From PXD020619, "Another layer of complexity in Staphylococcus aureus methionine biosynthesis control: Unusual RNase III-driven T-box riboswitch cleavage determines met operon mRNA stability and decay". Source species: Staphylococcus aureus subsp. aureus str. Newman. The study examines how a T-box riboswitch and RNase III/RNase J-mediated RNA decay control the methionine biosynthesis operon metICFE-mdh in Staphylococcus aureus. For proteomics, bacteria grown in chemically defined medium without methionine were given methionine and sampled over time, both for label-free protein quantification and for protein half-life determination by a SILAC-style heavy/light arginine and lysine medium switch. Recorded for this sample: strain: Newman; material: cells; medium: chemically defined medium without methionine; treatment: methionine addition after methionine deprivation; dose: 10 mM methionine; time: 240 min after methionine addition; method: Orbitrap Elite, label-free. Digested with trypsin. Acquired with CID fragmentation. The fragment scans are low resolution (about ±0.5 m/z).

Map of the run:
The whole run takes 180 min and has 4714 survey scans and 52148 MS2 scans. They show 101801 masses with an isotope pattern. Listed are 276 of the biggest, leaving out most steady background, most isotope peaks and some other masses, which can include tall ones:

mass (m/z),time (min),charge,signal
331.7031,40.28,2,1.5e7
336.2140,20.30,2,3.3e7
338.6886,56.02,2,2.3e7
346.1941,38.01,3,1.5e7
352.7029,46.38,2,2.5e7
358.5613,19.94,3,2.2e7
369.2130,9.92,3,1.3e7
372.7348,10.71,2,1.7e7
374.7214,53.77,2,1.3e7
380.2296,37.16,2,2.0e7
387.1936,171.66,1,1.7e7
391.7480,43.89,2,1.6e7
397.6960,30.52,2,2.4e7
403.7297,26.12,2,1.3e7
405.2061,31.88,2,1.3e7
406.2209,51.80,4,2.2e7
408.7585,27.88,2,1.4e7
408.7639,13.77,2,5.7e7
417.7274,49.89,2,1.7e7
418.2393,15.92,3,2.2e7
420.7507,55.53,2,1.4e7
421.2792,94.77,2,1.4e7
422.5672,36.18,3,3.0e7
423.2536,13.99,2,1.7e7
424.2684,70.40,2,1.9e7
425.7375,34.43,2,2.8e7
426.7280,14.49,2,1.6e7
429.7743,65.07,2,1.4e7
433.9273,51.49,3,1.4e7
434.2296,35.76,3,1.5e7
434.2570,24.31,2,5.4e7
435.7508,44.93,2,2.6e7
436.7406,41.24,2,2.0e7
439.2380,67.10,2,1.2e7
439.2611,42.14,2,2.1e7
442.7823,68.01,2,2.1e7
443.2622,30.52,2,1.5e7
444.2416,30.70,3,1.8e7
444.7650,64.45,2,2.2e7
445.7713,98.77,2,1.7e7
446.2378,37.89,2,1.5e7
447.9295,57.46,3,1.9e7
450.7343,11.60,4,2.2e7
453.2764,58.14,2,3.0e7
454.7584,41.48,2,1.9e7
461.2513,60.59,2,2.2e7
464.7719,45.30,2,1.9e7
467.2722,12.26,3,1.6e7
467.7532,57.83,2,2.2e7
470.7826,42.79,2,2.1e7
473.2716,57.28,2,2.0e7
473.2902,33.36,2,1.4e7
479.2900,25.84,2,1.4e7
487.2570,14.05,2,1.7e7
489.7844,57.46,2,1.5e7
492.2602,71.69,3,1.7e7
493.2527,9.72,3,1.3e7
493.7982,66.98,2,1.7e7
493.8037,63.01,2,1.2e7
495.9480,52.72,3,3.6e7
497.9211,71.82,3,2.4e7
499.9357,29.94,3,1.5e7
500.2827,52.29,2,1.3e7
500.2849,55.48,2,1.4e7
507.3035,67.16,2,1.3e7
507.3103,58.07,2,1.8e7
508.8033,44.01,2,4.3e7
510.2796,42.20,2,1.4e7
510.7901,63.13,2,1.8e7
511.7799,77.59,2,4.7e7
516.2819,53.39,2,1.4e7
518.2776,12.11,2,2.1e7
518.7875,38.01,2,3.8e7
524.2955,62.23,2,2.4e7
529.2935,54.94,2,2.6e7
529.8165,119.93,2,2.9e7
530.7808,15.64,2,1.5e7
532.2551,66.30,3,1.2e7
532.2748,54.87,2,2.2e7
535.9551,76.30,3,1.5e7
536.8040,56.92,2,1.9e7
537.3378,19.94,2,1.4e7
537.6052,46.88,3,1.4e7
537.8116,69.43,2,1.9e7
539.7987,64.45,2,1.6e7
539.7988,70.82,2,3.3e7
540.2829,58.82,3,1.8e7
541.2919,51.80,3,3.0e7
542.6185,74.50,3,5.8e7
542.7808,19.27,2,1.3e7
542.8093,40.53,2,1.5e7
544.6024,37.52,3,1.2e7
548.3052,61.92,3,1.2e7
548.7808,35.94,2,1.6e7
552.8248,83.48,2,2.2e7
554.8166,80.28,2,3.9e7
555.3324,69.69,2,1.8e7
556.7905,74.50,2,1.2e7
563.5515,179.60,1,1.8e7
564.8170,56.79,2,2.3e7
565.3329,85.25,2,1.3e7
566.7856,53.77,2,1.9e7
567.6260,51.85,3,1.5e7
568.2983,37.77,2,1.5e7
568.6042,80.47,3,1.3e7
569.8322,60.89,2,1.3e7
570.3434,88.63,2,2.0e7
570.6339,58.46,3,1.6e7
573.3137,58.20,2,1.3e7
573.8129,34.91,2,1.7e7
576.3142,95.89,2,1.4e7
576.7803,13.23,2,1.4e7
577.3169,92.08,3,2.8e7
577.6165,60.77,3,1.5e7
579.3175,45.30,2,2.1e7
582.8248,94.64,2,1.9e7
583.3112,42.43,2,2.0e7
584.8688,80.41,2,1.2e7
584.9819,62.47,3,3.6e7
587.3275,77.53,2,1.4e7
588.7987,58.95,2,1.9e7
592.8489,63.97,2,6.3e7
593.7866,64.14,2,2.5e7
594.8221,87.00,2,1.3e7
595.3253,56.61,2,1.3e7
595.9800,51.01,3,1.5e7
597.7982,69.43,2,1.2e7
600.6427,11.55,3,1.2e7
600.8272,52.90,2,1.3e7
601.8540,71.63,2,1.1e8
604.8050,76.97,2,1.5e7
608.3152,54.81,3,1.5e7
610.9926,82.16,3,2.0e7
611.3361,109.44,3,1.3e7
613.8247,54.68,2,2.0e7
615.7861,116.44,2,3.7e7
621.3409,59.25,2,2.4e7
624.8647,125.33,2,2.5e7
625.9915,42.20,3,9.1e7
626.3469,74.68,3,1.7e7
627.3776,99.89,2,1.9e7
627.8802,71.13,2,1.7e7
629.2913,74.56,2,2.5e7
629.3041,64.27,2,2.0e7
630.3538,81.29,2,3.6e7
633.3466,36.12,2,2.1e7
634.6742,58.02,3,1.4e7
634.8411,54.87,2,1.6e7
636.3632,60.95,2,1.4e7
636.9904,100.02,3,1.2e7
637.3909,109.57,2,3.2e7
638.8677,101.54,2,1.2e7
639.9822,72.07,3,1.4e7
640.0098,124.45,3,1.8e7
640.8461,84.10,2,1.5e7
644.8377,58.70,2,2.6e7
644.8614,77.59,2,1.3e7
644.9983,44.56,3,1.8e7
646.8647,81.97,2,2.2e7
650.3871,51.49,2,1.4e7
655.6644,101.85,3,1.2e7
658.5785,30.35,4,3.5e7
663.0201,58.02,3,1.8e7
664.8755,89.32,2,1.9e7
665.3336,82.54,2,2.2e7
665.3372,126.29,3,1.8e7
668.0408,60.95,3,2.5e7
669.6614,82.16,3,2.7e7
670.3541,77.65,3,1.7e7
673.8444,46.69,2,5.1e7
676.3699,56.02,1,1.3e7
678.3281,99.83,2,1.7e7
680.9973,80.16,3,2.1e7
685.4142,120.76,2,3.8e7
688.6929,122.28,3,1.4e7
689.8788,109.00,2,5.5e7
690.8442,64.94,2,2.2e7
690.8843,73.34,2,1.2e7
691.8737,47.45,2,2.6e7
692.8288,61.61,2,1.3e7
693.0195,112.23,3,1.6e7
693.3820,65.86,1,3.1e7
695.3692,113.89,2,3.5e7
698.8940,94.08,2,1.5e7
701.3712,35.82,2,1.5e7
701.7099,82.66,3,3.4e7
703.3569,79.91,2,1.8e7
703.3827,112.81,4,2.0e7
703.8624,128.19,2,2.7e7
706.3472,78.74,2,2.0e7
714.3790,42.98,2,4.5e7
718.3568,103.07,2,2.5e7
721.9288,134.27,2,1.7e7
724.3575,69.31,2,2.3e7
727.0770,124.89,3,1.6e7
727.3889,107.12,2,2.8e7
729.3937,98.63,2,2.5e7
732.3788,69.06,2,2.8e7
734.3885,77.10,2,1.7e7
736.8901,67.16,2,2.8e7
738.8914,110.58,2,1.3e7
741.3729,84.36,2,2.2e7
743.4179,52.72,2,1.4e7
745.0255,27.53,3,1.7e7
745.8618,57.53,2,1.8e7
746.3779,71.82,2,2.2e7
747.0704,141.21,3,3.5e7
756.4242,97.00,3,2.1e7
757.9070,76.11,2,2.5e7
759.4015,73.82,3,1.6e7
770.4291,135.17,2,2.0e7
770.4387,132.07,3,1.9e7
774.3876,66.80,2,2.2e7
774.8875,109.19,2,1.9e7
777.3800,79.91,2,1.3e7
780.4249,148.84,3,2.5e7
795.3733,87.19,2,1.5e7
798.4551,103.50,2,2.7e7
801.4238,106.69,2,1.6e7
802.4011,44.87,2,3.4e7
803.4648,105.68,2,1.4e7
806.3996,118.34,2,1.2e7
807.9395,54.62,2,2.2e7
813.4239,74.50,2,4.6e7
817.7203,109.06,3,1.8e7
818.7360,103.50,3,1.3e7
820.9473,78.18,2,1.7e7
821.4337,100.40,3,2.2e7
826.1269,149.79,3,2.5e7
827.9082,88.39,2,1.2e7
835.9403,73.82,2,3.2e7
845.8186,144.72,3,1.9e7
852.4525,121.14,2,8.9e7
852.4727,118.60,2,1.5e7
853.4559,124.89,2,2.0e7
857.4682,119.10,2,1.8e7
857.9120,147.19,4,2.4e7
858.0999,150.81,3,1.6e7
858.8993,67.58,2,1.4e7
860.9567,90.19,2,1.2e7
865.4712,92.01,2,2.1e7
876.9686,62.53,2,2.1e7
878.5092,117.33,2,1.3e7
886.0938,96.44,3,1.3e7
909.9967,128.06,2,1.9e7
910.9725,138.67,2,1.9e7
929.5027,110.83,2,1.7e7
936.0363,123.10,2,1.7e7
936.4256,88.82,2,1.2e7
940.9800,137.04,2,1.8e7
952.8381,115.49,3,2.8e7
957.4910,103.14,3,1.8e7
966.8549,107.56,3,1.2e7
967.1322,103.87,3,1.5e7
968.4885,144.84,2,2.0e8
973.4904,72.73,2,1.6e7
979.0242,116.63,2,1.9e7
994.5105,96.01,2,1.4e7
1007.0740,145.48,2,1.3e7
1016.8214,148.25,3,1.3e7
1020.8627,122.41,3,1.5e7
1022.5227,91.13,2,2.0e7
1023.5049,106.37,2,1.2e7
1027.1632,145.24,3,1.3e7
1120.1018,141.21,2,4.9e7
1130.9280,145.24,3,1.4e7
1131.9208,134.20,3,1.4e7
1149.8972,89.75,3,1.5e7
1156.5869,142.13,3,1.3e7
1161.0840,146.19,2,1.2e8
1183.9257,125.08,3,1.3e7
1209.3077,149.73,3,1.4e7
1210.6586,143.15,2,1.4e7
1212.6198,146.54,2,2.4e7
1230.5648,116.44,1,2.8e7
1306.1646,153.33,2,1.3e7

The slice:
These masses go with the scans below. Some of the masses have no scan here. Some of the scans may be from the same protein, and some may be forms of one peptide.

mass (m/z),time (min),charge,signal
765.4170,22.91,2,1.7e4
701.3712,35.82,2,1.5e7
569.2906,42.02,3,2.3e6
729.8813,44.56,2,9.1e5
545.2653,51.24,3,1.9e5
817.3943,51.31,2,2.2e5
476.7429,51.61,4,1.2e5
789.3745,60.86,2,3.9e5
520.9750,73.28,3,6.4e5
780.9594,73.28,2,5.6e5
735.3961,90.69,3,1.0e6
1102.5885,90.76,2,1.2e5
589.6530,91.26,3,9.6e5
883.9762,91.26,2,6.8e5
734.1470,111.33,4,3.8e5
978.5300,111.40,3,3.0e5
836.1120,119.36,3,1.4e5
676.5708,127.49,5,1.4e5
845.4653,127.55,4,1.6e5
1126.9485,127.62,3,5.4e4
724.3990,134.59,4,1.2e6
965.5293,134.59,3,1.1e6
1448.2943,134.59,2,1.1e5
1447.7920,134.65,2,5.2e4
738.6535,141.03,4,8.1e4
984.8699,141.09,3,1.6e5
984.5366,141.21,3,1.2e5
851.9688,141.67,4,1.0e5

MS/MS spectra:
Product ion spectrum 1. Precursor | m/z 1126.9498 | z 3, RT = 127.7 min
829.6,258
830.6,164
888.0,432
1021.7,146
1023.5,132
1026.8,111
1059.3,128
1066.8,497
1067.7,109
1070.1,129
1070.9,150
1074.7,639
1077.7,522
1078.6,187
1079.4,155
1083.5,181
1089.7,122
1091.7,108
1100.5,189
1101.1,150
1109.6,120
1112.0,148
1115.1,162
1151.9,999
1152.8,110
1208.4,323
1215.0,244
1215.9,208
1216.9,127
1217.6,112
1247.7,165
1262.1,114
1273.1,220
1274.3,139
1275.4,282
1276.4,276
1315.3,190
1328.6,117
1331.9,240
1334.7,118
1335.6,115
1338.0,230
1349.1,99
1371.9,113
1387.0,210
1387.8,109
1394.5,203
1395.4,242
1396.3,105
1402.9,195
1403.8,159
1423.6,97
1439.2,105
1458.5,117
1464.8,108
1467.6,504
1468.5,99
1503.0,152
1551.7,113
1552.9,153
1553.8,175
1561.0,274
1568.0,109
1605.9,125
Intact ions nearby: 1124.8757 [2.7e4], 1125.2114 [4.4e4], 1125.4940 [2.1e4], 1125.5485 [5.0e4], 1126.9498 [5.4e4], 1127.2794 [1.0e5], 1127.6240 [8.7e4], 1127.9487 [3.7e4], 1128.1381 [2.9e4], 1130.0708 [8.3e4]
Explained peaks:
  829.6 y7
  1215.0 y12
  1464.8 y14
  888.0 y17++
  1023.5 y20++
  1066.8 y21++
  1151.9 y23++
  1208.4 y24++
  1273.1 y25++
  1402.9 y27++
  1467.6 y28++
  1077.7 b9
  1247.7 b11
  1605.9 b15
  1112.0 b21++
  1439.2 b28++
  1552.9 b30++
  830.6 y7 iso1
  1078.6 b9 iso1
  1215.9 y12 iso1
Leading candidate: LGFKEMEEIGLSTGLPLVLHGGTGIPTKDIQK 90%
Source protein: Fructose-bisphosphate aldolase (fba, P67477)

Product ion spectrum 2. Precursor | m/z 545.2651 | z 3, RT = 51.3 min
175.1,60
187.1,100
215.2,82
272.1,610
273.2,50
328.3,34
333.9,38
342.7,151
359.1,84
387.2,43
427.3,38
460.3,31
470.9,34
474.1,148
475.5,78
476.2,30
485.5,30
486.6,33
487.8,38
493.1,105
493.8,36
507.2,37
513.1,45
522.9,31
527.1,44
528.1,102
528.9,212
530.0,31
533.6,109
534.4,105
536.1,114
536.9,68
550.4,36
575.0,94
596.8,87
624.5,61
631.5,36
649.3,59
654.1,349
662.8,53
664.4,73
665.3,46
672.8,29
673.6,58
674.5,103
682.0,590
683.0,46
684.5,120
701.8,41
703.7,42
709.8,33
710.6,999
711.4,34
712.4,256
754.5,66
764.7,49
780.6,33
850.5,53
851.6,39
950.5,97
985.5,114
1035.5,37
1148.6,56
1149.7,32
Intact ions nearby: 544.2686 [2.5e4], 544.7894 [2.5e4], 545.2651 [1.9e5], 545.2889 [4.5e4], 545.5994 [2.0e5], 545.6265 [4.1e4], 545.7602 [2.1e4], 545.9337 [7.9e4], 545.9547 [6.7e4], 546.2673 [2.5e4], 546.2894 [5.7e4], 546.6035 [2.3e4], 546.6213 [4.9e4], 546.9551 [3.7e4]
Explained peaks:
  175.1 y1
  272.1 y2
  387.2 y3
  550.4 y4
  649.3 y5
  596.8 y9++
  654.1 y10++
  710.6 y11++
  474.1 y11+++
  215.2 b2
  328.3 b3
  985.5 b8
  493.1 b8++
  624.5 b10++
  682.0 b11++
  187.1 a2
Leading candidate: DVLNND(+57.02)KEVYDPR 35% / DVLNNDK(+57.02)EVYDPR 25% / DVLNNDKE(+57.02)VYDPR 10%
Source protein: Fructose-bisphosphate aldolase (fba, P67477), if the peptide is right

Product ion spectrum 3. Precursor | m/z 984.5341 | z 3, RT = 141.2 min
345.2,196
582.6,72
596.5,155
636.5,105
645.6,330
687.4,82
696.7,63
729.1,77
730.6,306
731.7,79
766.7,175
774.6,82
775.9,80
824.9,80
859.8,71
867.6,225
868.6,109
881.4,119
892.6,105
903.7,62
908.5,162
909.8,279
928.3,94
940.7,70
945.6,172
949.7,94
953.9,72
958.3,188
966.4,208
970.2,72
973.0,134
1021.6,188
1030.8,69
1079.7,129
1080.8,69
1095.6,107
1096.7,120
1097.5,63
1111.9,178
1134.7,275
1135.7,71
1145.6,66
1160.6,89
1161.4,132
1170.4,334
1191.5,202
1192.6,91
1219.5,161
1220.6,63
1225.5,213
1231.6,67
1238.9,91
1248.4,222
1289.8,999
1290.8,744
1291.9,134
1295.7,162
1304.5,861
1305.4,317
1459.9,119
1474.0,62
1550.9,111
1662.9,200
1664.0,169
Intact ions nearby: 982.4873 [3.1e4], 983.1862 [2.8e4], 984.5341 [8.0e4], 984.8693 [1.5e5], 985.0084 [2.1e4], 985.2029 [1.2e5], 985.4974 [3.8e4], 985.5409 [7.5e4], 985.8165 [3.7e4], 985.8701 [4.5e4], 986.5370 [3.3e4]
Explained peaks:
  345.2 y3
  867.6 y9
  1079.7 y11
  1289.8 y13
  645.6 y13++
  1459.9 y15
  824.9 y17++
  881.4 y18++
  909.8 y19++
  966.4 y20++
  1030.8 y21++
  1095.6 y22++
  774.6 y23+++
  1225.5 y24++
  892.6 b7
  1021.6 b8
  1134.7 b9
  1191.5 b10
  596.5 b10++
  696.7 b12++
  1662.9 b15
  1111.9 b20++
  1219.5 b23++
  1304.5 b25++
  766.7 b14-H2O++
  1238.9 b24-H2O++
  730.6 y8 or y15++
  928.3 b17-H2O++ or y27+++
  868.6 y9 iso1
  1080.8 y11 iso1
  1135.7 b9 iso1
  1290.8 y13 iso1
  1664.0 b15 iso1
Leading candidate: (+57.02)-LGFKEMEEIGLSTGLPLVLHGGTGIPTK 60% / LGFK(+57.02)EMEEIGLSTGLPLVLHGGTGIPTK 10%
Source protein: Fructose-bisphosphate aldolase (fba, P67477), if the peptide is right

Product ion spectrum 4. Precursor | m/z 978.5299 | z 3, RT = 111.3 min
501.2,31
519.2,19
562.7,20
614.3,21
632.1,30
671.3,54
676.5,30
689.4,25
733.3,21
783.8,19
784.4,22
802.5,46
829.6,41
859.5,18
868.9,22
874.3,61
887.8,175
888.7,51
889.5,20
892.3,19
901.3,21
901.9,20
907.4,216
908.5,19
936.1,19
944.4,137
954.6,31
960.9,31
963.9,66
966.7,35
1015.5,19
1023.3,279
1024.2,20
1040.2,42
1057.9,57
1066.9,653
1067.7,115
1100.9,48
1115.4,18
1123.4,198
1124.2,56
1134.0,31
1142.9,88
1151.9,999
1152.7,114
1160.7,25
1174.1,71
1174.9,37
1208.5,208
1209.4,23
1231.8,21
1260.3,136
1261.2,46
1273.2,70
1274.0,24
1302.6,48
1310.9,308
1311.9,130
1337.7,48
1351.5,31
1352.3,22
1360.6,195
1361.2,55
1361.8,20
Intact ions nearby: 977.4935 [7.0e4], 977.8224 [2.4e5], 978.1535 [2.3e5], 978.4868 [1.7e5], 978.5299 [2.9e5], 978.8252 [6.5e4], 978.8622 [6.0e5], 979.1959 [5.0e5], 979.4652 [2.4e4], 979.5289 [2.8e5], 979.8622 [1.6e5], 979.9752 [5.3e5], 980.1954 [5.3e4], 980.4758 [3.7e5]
Compared with scan 1, the neutral mass is about 445.26 Da lighter. Shared peaks include that scan's y7, y17++, y20++, y21++, y23++ and y24++. Shifted by that mass: that scan's b9 to 632.1 (b5 here), b11 to 802.5 (b7 here), b15 to 1160.7 (b11 here).
Explained peaks:
  829.6 y7
  887.8 y17++
  944.4 y18++
  1023.3 y20++
  1066.9 y21++
  1123.4 y22++
  1151.9 y23++
  1208.5 y24++
  519.2 b4
  632.1 b5
  689.4 b6
  802.5 b7
  1160.7 b11
  501.2 b4-H2O
  671.3 b6-H2O
  784.4 b7-H2O
  1142.9 y23-H2O++ or b23-H2O++
Leading candidate: EMEEIGLSTGLPLVLHGGTGIPTKDIQK 99%
Source protein: Fructose-bisphosphate aldolase (fba, P67477)

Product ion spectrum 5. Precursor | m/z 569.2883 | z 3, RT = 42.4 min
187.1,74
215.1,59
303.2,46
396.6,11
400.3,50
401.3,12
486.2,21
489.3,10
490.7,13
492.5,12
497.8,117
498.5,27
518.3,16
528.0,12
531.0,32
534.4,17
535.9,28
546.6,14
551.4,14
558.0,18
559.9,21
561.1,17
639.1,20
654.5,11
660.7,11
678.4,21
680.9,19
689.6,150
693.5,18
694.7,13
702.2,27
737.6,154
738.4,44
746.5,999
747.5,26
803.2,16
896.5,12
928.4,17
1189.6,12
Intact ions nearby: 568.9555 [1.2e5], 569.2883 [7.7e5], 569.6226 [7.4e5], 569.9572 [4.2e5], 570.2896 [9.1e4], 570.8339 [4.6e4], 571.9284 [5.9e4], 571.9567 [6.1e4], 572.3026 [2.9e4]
Explained peaks:
  303.2 y2
  400.3 y3
  678.4 y5
  689.6 y11++
  746.5 y12++
  531.0 y13+++
  215.1 b2
  702.2 b12++
  737.6 y12-H2O++
  187.1 a2
  401.3 y3 iso1
Leading candidate: DVLNN(+0.98)DKEVYDPRK 30% / DVLN(+0.98)NDKEVYDPRK 20% / DVLNNDKEVYDPRK isolated at M+1 5%
Source protein: Fructose-bisphosphate aldolase (fba, P67477), if the peptide is right

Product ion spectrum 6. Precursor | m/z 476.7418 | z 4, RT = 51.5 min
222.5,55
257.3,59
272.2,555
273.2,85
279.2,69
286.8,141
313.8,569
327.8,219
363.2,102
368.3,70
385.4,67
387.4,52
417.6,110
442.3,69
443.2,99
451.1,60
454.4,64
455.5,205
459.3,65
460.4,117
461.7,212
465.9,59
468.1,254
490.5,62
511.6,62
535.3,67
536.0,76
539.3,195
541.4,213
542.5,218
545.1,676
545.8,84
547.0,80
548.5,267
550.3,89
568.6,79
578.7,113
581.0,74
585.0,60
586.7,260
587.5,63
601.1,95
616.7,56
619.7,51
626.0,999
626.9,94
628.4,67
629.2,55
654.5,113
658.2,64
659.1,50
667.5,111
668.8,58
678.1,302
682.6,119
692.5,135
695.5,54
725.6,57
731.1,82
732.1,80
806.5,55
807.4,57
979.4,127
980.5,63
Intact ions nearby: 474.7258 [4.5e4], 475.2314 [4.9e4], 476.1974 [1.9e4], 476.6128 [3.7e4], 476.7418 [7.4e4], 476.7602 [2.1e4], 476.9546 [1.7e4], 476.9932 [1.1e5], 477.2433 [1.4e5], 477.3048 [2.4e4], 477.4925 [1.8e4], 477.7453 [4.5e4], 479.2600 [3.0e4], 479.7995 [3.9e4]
Explained peaks:
  272.2 y2
  387.4 y3
  550.3 y4
  511.6 y8++
  626.0 y10++
  417.6 y10+++
  682.6 y11++
  455.5 y11+++
  578.7 y14+++
  541.4 b5
  654.5 b6
  327.8 b6++
  628.4 b11++
  678.1 b12++
  545.1 b14+++
Leading candidate: AVRDVLNN(+0.98)DKEVYDPR 50% / AVRDVLN(+0.98)NDKEVYDPR 40%
Source protein: Fructose-bisphosphate aldolase (fba, P67477)

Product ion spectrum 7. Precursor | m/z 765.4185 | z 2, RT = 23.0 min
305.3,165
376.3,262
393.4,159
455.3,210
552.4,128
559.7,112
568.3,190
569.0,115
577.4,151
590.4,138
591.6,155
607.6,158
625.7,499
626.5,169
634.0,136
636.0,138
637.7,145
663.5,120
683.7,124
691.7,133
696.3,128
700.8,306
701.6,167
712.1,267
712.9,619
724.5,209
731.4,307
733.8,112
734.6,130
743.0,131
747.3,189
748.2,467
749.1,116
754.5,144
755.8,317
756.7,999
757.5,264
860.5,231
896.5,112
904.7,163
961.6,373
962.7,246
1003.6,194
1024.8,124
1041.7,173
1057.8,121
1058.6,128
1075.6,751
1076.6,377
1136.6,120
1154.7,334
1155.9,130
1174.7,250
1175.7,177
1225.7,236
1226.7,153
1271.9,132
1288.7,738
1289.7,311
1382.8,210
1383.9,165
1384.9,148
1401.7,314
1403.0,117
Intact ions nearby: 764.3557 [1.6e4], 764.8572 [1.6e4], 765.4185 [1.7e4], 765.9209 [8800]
Explained peaks:
  305.3 y3
  376.3 y4
  731.4 y7
  860.5 y8
  961.6 y9
  1075.6 y10
  1174.7 y11
  1288.7 y12
  1401.7 y13
  455.3 b4
  1041.7 b9
  1154.7 b10
  1225.7 b11
  552.4 b5-NH3
  896.5 b8-NH3
  1136.6 b10-H2O
  756.7 precursor-H2O++
  962.7 y9 iso1
  1076.6 y10 iso1
  1155.9 b10 iso1
  1175.7 y11 iso1
  1226.7 b11 iso1
  1289.7 y12 iso1
Leading candidate: KINVNTENQIASAK 99%
Source protein: Fructose-bisphosphate aldolase (fba, P67477)

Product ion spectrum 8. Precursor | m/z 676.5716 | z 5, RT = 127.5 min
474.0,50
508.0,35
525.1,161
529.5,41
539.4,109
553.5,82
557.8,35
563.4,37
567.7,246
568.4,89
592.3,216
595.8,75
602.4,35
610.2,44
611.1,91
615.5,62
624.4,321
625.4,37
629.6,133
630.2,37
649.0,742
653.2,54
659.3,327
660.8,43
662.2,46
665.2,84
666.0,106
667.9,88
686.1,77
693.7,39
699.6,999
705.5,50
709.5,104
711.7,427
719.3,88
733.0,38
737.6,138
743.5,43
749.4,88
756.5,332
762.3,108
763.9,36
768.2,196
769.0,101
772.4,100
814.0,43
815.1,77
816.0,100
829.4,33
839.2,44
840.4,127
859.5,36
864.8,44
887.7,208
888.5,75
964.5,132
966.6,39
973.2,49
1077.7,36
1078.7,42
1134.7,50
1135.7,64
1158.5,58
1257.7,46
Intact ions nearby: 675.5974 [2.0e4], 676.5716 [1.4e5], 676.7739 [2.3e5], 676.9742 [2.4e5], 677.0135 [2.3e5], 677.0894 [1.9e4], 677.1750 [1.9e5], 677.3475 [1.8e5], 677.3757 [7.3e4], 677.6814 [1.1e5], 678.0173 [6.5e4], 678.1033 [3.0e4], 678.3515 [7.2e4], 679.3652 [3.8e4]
The same neutral mass as scan 1, at another charge and at about the same time. The peaks in common include that scan's b9, y7 and y17++.
Explained peaks:
  829.4 y7
  839.2 y16++
  887.7 y17++
  592.3 y17+++
  649.0 y19+++
  711.7 y21+++
  749.4 y22+++
  768.2 y23+++
  964.5 b8
  1077.7 b9
  539.4 b9++
  1134.7 b10
  567.7 b10++
  624.4 b11++
  667.9 b12++
Leading candidate: LGFKEMEEIGLSTGLPLVLHGGTGIPTKDIQK 90%
Source protein: Fructose-bisphosphate aldolase (fba, P67477)

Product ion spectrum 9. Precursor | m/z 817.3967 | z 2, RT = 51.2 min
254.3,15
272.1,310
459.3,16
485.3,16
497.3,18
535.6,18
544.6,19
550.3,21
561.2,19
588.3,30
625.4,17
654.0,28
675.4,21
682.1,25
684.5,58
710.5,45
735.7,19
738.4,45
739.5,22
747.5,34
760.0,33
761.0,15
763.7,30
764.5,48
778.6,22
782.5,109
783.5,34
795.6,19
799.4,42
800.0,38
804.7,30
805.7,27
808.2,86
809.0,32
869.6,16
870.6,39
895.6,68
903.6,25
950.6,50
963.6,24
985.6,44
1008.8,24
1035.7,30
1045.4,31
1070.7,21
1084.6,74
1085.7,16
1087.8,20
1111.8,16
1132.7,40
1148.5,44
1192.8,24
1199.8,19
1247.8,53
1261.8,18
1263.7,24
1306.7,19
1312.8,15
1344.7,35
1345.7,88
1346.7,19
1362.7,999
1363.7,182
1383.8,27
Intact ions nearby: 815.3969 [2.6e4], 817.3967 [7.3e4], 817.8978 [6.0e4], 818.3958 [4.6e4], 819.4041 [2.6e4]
Explained peaks:
  272.1 y2
  550.3 y4
  778.6 y6
  963.6 y7
  1192.8 y9
  654.0 y10++
  710.5 y11++
  760.0 y12++
  985.6 b8
  1084.6 b9
  1247.8 b10
  1362.7 b11
  1344.7 b11-H2O
  1345.7 b11-NH3
  808.2 precursor-H2O++
  1085.7 b9 iso1
  1346.7 b11-NH3 iso1
  1363.7 b11 iso1
Leading candidate: DVLNNDK(+57.02)EVYDPR 45% / DVLNNDKE(+57.02)VYDPR 25%
Source protein: Fructose-bisphosphate aldolase (fba, P67477), if the peptide is right

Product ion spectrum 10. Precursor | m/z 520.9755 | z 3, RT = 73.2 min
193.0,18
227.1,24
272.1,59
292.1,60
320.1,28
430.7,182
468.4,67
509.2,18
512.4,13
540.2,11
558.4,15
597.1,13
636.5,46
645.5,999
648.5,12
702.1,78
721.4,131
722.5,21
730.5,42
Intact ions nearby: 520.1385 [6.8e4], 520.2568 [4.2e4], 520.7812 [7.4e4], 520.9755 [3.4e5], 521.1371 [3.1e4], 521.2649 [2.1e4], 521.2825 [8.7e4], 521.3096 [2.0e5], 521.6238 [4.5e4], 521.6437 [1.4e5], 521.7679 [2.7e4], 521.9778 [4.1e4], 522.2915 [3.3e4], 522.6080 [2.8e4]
Explained peaks:
  645.5 y13++
  430.7 y13+++
  702.1 y14++
  468.4 y14+++
  272.1 b3
  636.5 y13-H2O++
  721.4 y15-H2O++
Leading candidate: TGLPLVLHGGTGIPTK 90%
Source protein: Fructose-bisphosphate aldolase (fba, P67477)

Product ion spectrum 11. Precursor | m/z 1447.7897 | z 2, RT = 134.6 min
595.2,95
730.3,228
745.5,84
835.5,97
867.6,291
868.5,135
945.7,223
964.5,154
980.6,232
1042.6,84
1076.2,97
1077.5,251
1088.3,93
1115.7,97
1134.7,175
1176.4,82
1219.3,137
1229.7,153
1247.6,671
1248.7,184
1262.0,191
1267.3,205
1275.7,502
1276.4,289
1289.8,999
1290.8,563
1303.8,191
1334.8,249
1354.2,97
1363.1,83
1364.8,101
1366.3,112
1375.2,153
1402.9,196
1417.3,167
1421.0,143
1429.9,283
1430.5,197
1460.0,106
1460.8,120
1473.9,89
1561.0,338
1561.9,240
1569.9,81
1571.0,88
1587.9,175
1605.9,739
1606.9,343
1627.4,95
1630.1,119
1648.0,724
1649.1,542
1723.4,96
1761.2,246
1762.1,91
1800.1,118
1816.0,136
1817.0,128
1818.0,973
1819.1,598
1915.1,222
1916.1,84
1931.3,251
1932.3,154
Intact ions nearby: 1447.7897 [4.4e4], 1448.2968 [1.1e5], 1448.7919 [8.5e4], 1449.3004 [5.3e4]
Against scan 8, the neutral mass is about 484.26 Da lighter. Shared peaks include that scan's b8, b9 and b10.
Explained peaks:
  867.6 y9
  980.6 y10
  1289.8 y13
  1402.9 y14
  1460.0 y15
  1561.0 y16
  1648.0 y17
  1761.2 y18
  1818.0 y19
  1931.3 y20
  835.5 b7
  964.5 b8
  1077.5 b9
  1134.7 b10
  1247.6 b11
  1334.8 b12
  1605.9 b15
  1816.0 b17
  1915.1 b18
  1219.3 b24++
  1275.7 b25++
  1800.1 y19-H2O
  1229.7 b11-H2O
  1587.9 b15-H2O
  868.5 y9 iso1
  1248.7 b11 iso1
  1290.8 y13 iso1
  1460.8 y15 iso1
  1561.9 y16 iso1
  1606.9 b15 iso1
  1649.1 y17 iso1
  1762.1 y18 iso1
  1817.0 b17 iso1
  1819.1 y19 iso1
  1916.1 b18 iso1
  1932.3 y20 iso1
Leading candidate: LGFKEMEEIGLSTGLPLVLHGGTGIPTK 99%
Source protein: Fructose-bisphosphate aldolase (fba, P67477)

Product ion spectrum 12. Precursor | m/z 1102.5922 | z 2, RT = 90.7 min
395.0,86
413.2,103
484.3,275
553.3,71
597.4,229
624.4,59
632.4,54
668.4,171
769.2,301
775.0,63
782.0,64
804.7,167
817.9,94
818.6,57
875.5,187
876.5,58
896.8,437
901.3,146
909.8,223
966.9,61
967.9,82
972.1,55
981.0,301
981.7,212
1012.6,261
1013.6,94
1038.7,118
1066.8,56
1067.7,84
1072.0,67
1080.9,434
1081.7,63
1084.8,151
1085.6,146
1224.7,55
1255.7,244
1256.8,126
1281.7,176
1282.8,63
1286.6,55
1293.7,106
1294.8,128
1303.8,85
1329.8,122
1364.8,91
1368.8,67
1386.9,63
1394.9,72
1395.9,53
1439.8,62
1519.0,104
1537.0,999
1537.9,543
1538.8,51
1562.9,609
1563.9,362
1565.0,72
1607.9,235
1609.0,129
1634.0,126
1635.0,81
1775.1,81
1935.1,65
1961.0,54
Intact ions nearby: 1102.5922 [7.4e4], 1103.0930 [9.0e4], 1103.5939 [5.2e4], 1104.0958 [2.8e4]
Explained peaks:
  875.5 y8
  1012.6 y9
  1255.7 y12
  1439.8 y14
  1537.0 y15
  769.2 y15++
  1607.9 y16
  804.7 y16++
  896.8 y18++
  413.2 b4
  484.3 b5
  597.4 b6
  668.4 b7
  1329.8 b14
  1386.9 b15
  1775.1 b18
  1961.0 b20
  981.0 b20++
  876.5 y8 iso1
  1013.6 y9 iso1
  1256.8 y12 iso1
  1537.9 y15 iso1
  1609.0 y16 iso1
Leading candidate: (+26.02)-TGIDALAPALGSVHGPYKGEPK 85%
Source protein: Fructose-bisphosphate aldolase (fba, P67477)

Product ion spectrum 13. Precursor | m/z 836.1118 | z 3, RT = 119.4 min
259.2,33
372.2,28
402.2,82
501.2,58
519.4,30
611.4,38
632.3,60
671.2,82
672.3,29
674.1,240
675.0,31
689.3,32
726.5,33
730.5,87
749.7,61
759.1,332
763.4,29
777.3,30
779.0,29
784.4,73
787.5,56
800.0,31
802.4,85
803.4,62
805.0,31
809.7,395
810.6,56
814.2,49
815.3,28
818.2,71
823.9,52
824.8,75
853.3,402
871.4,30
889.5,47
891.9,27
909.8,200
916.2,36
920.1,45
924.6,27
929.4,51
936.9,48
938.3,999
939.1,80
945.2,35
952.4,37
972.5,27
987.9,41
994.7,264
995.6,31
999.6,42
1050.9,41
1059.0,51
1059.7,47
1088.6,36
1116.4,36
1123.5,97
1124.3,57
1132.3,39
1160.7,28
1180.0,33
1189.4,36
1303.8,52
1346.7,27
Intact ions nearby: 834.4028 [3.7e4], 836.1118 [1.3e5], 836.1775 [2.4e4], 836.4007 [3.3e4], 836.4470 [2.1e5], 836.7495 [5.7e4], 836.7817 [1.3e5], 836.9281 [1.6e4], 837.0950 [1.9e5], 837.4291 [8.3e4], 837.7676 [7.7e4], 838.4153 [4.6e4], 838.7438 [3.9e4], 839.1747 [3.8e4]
Explained peaks: no assignments
Leading candidate: unassigned

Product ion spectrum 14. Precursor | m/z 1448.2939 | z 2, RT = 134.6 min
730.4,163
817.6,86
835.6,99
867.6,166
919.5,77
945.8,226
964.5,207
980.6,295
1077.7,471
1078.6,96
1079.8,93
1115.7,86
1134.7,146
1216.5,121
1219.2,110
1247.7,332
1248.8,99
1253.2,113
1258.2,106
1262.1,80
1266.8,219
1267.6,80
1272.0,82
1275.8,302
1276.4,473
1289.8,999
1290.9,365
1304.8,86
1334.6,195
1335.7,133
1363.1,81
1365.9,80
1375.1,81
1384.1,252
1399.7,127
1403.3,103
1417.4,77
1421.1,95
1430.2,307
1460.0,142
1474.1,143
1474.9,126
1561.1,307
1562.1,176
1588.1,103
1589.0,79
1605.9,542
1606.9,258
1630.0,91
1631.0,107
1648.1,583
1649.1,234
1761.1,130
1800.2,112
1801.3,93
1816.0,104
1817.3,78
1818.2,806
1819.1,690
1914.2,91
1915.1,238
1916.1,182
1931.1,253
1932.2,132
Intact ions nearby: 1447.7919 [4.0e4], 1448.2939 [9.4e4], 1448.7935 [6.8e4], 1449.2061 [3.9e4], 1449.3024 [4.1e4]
Explained peaks:
  730.4 y8
  867.6 y9
  980.6 y10
  1289.8 y13
  1460.0 y15
  1561.1 y16
  1648.1 y17
  1761.1 y18
  1818.2 y19
  1931.1 y20
  1363.1 y26++
  835.6 b7
  964.5 b8
  1077.7 b9
  1134.7 b10
  1247.7 b11
  1334.6 b12
  1605.9 b15
  1816.0 b17
  1915.1 b18
  1275.8 b25++
  1630.0 y17-H2O
  1631.0 y17-NH3
  1800.2 y19-H2O
  1914.2 y20-NH3
  817.6 b7-H2O
  1078.6 b9 iso1
  1248.8 b11 iso1
  1290.9 y13 iso1
  1335.7 b12 iso1
  1562.1 y16 iso1
  1606.9 b15 iso1
  1649.1 y17 iso1
  1801.3 y19-H2O iso1
  1819.1 y19 iso1
  1916.1 b18 iso1
  1932.2 y20 iso1
Leading candidate: LGFKEMEEIGLSTGLPLVLHGGTGIPTK isolated at M+1 99%
Source protein: Fructose-bisphosphate aldolase (fba, P67477)

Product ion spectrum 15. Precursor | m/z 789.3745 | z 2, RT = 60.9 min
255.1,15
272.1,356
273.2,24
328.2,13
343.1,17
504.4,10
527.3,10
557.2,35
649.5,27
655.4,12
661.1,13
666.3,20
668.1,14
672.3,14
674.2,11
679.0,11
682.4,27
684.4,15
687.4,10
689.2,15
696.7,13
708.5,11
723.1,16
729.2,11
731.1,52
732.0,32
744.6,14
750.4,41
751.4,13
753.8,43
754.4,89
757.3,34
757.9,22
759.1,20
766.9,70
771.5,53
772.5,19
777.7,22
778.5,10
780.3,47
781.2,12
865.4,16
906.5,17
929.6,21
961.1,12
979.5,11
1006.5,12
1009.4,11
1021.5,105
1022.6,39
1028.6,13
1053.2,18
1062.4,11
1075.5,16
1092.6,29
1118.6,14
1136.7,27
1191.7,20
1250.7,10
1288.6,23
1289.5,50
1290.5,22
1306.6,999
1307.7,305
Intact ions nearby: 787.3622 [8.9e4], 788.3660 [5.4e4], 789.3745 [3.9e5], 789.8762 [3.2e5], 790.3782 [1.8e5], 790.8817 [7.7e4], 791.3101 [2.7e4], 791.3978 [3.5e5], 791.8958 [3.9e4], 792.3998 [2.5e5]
Explained peaks:
  272.1 y2
  649.5 y5
  1021.5 y8
  1136.7 y9
  682.4 y11++
  557.2 b5
  929.6 b8
  1306.6 b11
  1288.6 b11-H2O
  1289.5 b11-NH3
  1022.6 y8 iso1
  1290.5 b11-NH3 iso1
  1307.7 b11 iso1
Leading candidate: DVLNN(+0.98)DKEVYDPR 80% / DVLN(+0.98)NDKEVYDPR 20%
Source protein: Fructose-bisphosphate aldolase (fba, P67477)

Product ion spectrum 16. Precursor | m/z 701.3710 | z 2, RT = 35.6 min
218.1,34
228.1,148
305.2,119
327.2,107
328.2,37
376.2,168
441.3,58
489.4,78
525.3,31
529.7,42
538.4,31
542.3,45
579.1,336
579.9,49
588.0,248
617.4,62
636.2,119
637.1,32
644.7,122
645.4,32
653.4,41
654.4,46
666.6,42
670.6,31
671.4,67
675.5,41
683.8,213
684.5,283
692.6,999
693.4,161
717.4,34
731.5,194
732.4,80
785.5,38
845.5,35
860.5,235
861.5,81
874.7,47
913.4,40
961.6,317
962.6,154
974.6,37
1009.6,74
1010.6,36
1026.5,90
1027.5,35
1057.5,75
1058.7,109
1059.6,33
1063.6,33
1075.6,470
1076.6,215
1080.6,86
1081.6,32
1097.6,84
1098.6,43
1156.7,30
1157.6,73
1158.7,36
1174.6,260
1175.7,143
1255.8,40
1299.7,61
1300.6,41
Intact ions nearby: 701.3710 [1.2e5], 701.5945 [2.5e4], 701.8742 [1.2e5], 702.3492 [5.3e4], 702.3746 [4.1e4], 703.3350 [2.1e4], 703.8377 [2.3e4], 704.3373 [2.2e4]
Against scan 7, the neutral mass is about 128.10 Da lighter. Shared peaks include scan 7's y3, y4, y7, y8, y9, y10 and y11. Shifted by that mass: that scan's b4 to 327.2 (b3 here), b9 to 913.4 (b8 here), b10 to 1026.5 (b9 here), b11 to 1097.6 (b10 here).
Explained peaks:
  218.1 y2
  305.2 y3
  376.2 y4
  489.4 y5
  617.4 y6
  731.5 y7
  860.5 y8
  961.6 y9
  1075.6 y10
  538.4 y10++
  1174.6 y11
  588.0 y11++
  228.1 b2
  327.2 b3
  441.3 b4
  542.3 b5
  671.4 b6
  785.5 b7
  913.4 b8
  1026.5 b9
  1097.6 b10
  1255.8 b12
  1057.5 y10-H2O
  1157.6 y11-NH3
  579.1 y11-H2O++
  525.3 b5-NH3
  653.4 b6-H2O
  654.4 b6-NH3
  1009.6 b9-NH3
  1080.6 b10-NH3
  692.6 precursor-H2O++
  732.4 y7 iso1
  861.5 y8 iso1
  962.6 y9 iso1
  1010.6 b9-NH3 iso1
  1027.5 b9 iso1
  1076.6 y10 iso1
  1081.6 b10-NH3 iso1
  1098.6 b10 iso1
  1158.7 y11-NH3 iso1
  1175.7 y11 iso1
Leading candidate: INVNTENQIASAK 99%
Source protein: Fructose-bisphosphate aldolase (fba, P67477)

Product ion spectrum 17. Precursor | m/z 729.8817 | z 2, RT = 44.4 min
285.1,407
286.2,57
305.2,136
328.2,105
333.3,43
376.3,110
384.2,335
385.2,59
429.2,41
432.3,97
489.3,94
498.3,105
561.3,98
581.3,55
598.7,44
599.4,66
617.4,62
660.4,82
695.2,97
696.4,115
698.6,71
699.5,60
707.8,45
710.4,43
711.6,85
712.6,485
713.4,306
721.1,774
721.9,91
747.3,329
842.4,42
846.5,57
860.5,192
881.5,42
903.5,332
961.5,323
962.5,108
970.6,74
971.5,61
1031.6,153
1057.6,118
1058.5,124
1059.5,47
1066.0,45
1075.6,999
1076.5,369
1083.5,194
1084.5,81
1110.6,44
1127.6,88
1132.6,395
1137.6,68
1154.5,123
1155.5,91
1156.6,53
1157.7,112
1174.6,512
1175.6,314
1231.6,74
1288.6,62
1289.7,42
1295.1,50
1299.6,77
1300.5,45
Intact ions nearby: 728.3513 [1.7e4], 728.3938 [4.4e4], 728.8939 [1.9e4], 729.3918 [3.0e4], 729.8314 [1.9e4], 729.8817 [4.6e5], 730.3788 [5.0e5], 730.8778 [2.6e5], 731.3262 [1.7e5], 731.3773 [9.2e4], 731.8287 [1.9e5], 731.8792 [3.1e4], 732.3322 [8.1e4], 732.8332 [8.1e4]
Compared with scan 16, the neutral mass is about 57.02 Da heavier. Shared peaks include that scan's y3, y4, y5, y6, y8, y9, y10 and y11. Shifted by that mass: scan 16's b2 to 285.1, b3 to 384.2, b4 to 498.3, b7 to 842.4, b8 to 970.6.
Explained peaks:
  305.2 y3
  376.3 y4
  489.3 y5
  617.4 y6
  860.5 y8
  961.5 y9
  1075.6 y10
  1174.6 y11
  1288.6 y12
  285.1 b2
  384.2 b3
  498.3 b4
  842.4 b7
  970.6 b8
  1083.5 b9
  1154.5 b10
  1057.6 y10-H2O
  1058.5 y10-NH3
  581.3 b5-H2O
  710.4 b6-H2O
  1137.6 b10-NH3
  721.1 precursor-H2O++
  385.2 b3 iso1
  962.5 y9 iso1
  1059.5 y10-NH3 iso1
  1076.5 y10 iso1
  1084.5 b9 iso1
  1155.5 b10 iso1
  1175.6 y11 iso1
  1289.7 y12 iso1
Leading candidate: (+57.02)-INVNTENQIASAK 85%
Source protein: Fructose-bisphosphate aldolase (fba, P67477)

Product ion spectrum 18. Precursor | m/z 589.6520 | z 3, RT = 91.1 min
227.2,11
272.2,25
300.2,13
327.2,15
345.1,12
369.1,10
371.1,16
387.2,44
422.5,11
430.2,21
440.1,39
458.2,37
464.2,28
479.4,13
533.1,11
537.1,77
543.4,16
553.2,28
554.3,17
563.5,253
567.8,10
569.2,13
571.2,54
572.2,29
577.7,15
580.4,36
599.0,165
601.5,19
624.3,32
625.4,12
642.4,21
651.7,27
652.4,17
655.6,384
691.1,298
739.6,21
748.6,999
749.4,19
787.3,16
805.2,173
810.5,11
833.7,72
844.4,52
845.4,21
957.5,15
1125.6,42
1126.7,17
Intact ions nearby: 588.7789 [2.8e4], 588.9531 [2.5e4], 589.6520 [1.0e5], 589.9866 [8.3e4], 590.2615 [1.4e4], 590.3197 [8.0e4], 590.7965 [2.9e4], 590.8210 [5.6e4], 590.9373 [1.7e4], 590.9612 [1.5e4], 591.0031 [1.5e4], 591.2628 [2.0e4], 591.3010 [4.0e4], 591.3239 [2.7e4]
Explained peaks:
  464.2 y4
  844.4 y8
  957.5 y9
  1125.6 y11
  563.5 y11++
  599.0 y12++
  655.6 y13++
  691.1 y14++
  748.6 y15++
  805.2 y16++
  537.1 y16+++
  833.7 y17++
  272.2 b3
  387.2 b4
  458.2 b5
  571.2 b6
  642.4 b7
  810.5 b9
  440.1 b5-H2O
  553.2 b6-H2O
  624.3 b7-H2O
  430.2 a5
  625.4 b7-H2O iso1
  845.4 y8 iso1
  1126.7 y11 iso1
Leading candidate: TGIDALAPALGSVHGPYK 99%
Source protein: Fructose-bisphosphate aldolase (fba, P67477)

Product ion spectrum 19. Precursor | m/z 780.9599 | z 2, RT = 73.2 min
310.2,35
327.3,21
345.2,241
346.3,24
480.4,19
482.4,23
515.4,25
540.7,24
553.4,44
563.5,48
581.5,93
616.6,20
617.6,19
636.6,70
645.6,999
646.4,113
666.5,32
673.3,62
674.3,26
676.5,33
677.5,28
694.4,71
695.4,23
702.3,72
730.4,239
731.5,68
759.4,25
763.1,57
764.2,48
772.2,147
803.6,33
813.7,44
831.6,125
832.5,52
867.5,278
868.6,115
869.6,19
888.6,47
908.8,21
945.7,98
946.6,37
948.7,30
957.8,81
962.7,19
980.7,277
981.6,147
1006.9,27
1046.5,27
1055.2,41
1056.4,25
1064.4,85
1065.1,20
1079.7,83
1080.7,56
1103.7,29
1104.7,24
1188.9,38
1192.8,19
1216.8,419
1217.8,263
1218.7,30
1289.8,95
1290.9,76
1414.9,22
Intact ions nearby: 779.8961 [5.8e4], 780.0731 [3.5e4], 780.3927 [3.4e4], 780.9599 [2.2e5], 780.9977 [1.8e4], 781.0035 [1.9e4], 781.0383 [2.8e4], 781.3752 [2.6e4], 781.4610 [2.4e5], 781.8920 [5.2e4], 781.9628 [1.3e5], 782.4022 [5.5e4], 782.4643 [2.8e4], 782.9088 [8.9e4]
Against scan 11, the neutral mass is about 1333.66 Da lighter. Recurring here: that scan's y9, y10 and y13. Shifted by that mass: that scan's b17 to 482.4 (b5 here), b18 to 581.5 (b6 here).
Explained peaks:
  345.2 y3
  515.4 y5
  616.6 y6
  673.3 y7
  730.4 y8
  867.5 y9
  980.7 y10
  1079.7 y11
  1192.8 y12
  1289.8 y13
  645.6 y13++
  482.4 b5
  581.5 b6
  694.4 b7
  831.6 b8
  888.6 b9
  945.7 b10
  1046.5 b11
  1103.7 b12
  1216.8 b13
  1414.9 b15
  327.3 y3-H2O
  962.7 y10-H2O
  563.5 b6-H2O
  676.5 b7-H2O
  813.7 b8-H2O
  553.4 a6
  666.5 a7
  803.6 a8
  1188.9 a13
  772.2 precursor-H2O++
  674.3 y7 iso1
  695.4 b7 iso1
  731.5 y8 iso1
  832.5 b8 iso1
  868.6 y9 iso1
  946.6 b10 iso1
  981.6 y10 iso1
  1080.7 y11 iso1
  1104.7 b12 iso1
  1217.8 b13 iso1
  1290.9 y13 iso1
Leading candidate: TGLPLVLHGGTGIPTK 99%
Source protein: Fructose-bisphosphate aldolase (fba, P67477)

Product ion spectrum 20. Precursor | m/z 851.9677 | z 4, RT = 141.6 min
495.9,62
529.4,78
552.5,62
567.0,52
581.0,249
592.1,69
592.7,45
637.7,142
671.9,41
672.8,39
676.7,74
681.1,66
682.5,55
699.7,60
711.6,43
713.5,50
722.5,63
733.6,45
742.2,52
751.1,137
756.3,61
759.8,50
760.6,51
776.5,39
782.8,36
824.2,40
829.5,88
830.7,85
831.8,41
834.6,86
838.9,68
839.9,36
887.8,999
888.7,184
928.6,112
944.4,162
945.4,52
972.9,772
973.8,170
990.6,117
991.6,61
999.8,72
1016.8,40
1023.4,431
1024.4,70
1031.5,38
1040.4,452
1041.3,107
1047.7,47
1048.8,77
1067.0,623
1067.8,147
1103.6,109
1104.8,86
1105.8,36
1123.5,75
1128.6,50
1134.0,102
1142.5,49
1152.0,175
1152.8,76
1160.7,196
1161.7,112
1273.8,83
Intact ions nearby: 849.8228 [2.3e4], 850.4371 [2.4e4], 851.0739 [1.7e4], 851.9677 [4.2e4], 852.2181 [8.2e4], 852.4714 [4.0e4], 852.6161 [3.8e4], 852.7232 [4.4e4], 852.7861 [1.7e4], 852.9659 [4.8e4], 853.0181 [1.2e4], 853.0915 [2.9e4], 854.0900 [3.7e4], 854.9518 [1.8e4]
Explained peaks:
  829.5 y7
  999.8 y9
  887.8 y17++
  944.4 y18++
  972.9 y19++
  1023.4 y20++
  1067.0 y21++
  1152.0 y23++
  990.6 b8
  1103.6 b9
  1160.7 b10
  581.0 b10++
  1273.8 b11
  637.7 b11++
  991.6 b8 iso1
  1104.8 b9 iso1
  1161.7 b10 iso1
Leading candidate: (+26.02)-LGFKEMEEIGLSTGLPLVLHGGTGIPTKDIQK 30%
Source protein: Fructose-bisphosphate aldolase (fba, P67477), if the peptide is right

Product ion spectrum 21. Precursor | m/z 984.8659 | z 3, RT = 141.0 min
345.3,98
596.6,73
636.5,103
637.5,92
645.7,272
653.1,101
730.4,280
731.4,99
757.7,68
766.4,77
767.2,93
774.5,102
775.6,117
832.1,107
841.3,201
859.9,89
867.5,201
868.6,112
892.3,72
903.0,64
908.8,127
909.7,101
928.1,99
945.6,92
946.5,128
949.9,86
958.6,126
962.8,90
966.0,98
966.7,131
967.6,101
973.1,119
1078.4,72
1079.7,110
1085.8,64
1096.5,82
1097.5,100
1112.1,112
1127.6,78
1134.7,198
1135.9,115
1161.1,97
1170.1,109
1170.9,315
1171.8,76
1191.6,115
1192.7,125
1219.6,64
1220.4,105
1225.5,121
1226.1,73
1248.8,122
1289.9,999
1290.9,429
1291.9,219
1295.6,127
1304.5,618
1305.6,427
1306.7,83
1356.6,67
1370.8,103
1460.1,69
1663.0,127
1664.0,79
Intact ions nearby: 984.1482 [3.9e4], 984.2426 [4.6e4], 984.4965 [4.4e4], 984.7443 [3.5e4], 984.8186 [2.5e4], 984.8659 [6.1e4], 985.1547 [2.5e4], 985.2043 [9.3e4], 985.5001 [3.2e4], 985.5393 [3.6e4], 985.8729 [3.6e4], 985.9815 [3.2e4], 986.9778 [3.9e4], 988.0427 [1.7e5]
Relative to scan 11, the neutral mass is about 58.01 Da heavier. Shared peaks include that scan's y9, y13 and y15. Shifted by that mass, divided by the ion's charge: scan 11's b25++ to 1304.5.
Explained peaks:
  345.3 y3
  730.4 y8
  867.5 y9
  1079.7 y11
  1289.9 y13
  645.7 y13++
  1460.1 y15
  966.0 y20++
  1225.5 y24++
  1112.1 b20++
  1219.6 b23++
  1304.5 b25++
  767.2 b14-H2O++
  1192.7 y12 or b10
  731.4 y8 iso1
  868.6 y9 iso1
  1290.9 y13 iso1
Leading candidate: LGFK(+58.01)EMEEIGLSTGLPLVLHGGTGIPTK 70%
Source protein: Fructose-bisphosphate aldolase (fba, P67477), if the peptide is right

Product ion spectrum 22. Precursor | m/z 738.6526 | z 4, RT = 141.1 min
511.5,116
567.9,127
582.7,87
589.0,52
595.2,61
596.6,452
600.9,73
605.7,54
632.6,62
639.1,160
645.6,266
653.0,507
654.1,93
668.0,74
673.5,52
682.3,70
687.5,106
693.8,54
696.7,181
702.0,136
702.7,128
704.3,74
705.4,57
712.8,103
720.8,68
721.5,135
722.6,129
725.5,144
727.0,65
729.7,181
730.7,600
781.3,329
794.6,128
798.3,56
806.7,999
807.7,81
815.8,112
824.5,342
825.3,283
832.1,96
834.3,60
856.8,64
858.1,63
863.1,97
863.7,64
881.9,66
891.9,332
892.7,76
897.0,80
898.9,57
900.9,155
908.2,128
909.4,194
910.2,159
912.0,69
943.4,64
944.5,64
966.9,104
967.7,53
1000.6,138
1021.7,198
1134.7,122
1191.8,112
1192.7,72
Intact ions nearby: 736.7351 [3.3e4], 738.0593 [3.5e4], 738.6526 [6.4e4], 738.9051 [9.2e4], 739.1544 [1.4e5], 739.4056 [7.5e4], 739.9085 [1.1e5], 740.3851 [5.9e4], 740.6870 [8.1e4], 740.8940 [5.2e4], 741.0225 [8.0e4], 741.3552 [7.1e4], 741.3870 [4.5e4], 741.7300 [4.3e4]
Explained peaks:
  673.5 y7
  645.6 y13++
  702.0 y14++
  781.3 y16++
  824.5 y17++
  909.4 y19++
  511.5 b8++
  1134.7 b9
  567.9 b9++
  596.6 b10++
  653.0 b11++
  832.1 b15++
  687.5 y21+++ or b12-H2O++
  730.7 y15++ or y22+++
  1021.7 y21-H2O++ or b8
Leading candidate: (+57.02)-LGFKEMEEIGLSTGLPLVLHGGTGIPTK 15% / LGFK(+57.02)EMEEIGLSTGLPLVLHGGTGIPTK 10% / LGFKEM(+57.02)EEIGLSTGLPLVLHGGTGIPTK 5%
Source protein: Fructose-bisphosphate aldolase (fba, P67477), if the peptide is right

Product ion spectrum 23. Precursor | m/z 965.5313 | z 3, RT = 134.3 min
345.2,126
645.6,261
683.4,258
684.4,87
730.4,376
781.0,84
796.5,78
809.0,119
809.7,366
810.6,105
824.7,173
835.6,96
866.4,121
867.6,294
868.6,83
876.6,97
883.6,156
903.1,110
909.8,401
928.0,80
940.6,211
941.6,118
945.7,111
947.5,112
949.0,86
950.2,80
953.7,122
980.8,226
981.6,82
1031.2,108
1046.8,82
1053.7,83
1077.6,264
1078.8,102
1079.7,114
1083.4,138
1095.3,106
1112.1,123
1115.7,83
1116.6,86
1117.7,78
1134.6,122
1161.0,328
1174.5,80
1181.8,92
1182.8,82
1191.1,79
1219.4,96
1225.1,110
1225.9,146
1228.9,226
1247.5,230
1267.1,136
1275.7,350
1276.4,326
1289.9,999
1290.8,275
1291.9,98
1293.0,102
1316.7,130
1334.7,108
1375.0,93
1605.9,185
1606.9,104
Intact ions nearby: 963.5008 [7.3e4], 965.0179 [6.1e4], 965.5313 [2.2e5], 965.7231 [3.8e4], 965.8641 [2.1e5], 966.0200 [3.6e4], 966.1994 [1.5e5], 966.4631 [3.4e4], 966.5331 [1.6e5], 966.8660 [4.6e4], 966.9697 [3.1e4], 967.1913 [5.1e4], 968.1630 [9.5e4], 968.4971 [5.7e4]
The same neutral mass as scan 11, in a different charge state and at about the same time. Shared peaks include that scan's b9, b10, b12, b15, b24++, b25++, y9 and y13.
Explained peaks:
  345.2 y3
  730.4 y8
  867.6 y9
  1079.7 y11
  1289.9 y13
  645.6 y13++
  781.0 y16++
  824.7 y17++
  909.8 y19++
  1095.3 y22++
  1161.0 y23++
  1225.1 y24++
  928.0 y27+++
  1077.6 b9
  1134.6 b10
  1334.7 b12
  1605.9 b15
  1083.4 b20++
  1219.4 b24++
  1275.7 b25++
  1375.0 b27++
  947.5 b8-NH3
  1116.6 b10-H2O
  1316.7 b12-H2O
  1181.8 b23-H2O++
  868.6 y9 iso1
  1290.8 y13 iso1
  1606.9 b15 iso1
Leading candidate: LGFKEMEEIGLSTGLPLVLHGGTGIPTK 99%
Source protein: Fructose-bisphosphate aldolase (fba, P67477)

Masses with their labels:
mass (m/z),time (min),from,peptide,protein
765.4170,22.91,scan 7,KINVNTENQIASAK,fba
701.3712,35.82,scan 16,INVNTENQIASAK,fba
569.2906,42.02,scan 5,DVLNN(+0.98)DKEVYDPRK (only a guess),"fba, if the peptide is right"
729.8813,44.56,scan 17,(+57.02)-INVNTENQIASAK,fba
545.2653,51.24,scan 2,DVLNND(+57.02)KEVYDPR (only a guess),"fba, if the peptide is right"
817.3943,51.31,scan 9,DVLNNDK(+57.02)EVYDPR (only a guess),"fba, if the peptide is right"
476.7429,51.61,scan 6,AVRDVLNN(+0.98)DKEVYDPR (site uncertain),fba
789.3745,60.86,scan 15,DVLNN(+0.98)DKEVYDPR (site uncertain),fba
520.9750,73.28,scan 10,TGLPLVLHGGTGIPTK,fba
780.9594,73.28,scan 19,TGLPLVLHGGTGIPTK,fba
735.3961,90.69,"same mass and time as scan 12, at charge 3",(+26.02)-TGIDALAPALGSVHGPYKGEPK,fba
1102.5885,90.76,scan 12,(+26.02)-TGIDALAPALGSVHGPYKGEPK,fba
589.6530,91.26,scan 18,TGIDALAPALGSVHGPYK,fba
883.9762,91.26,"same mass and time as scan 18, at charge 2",TGIDALAPALGSVHGPYK,fba
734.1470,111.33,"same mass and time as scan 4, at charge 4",EMEEIGLSTGLPLVLHGGTGIPTKDIQK,fba
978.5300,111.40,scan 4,EMEEIGLSTGLPLVLHGGTGIPTKDIQK,fba
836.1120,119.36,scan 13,unassigned,-
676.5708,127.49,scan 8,LGFKEMEEIGLSTGLPLVLHGGTGIPTKDIQK,fba
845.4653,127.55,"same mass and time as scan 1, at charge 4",LGFKEMEEIGLSTGLPLVLHGGTGIPTKDIQK,fba
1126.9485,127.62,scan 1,LGFKEMEEIGLSTGLPLVLHGGTGIPTKDIQK,fba
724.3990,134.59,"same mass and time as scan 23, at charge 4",LGFKEMEEIGLSTGLPLVLHGGTGIPTK,fba
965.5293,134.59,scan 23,LGFKEMEEIGLSTGLPLVLHGGTGIPTK,fba
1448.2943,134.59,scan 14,LGFKEMEEIGLSTGLPLVLHGGTGIPTK isolated at M+1,fba
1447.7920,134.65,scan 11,LGFKEMEEIGLSTGLPLVLHGGTGIPTK,fba
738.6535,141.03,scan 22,(+57.02)-LGFKEMEEIGLSTGLPLVLHGGTGIPTK (only a guess),"fba, if the peptide is right"
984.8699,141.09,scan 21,LGFK(+58.01)EMEEIGLSTGLPLVLHGGTGIPTK (uncertain),"fba, if the peptide is right"
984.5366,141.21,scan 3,(+57.02)-LGFKEMEEIGLSTGLPLVLHGGTGIPTK (uncertain),"fba, if the peptide is right"
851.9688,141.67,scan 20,(+26.02)-LGFKEMEEIGLSTGLPLVLHGGTGIPTKDIQK (only a guess),"fba, if the peptide is right"

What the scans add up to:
- Scans 1, 4, 6, 7, 8, 10, 11, 12, 14, 15, 16, 17, 18, 19 and 23: 10 peptides of Fructose-bisphosphate aldolase (fba, P67477). These scans cover residues 168-221 and 229-258 of its 286 residues. Scans 2, 3, 5, 9, 20, 21 and 22 may belong here too.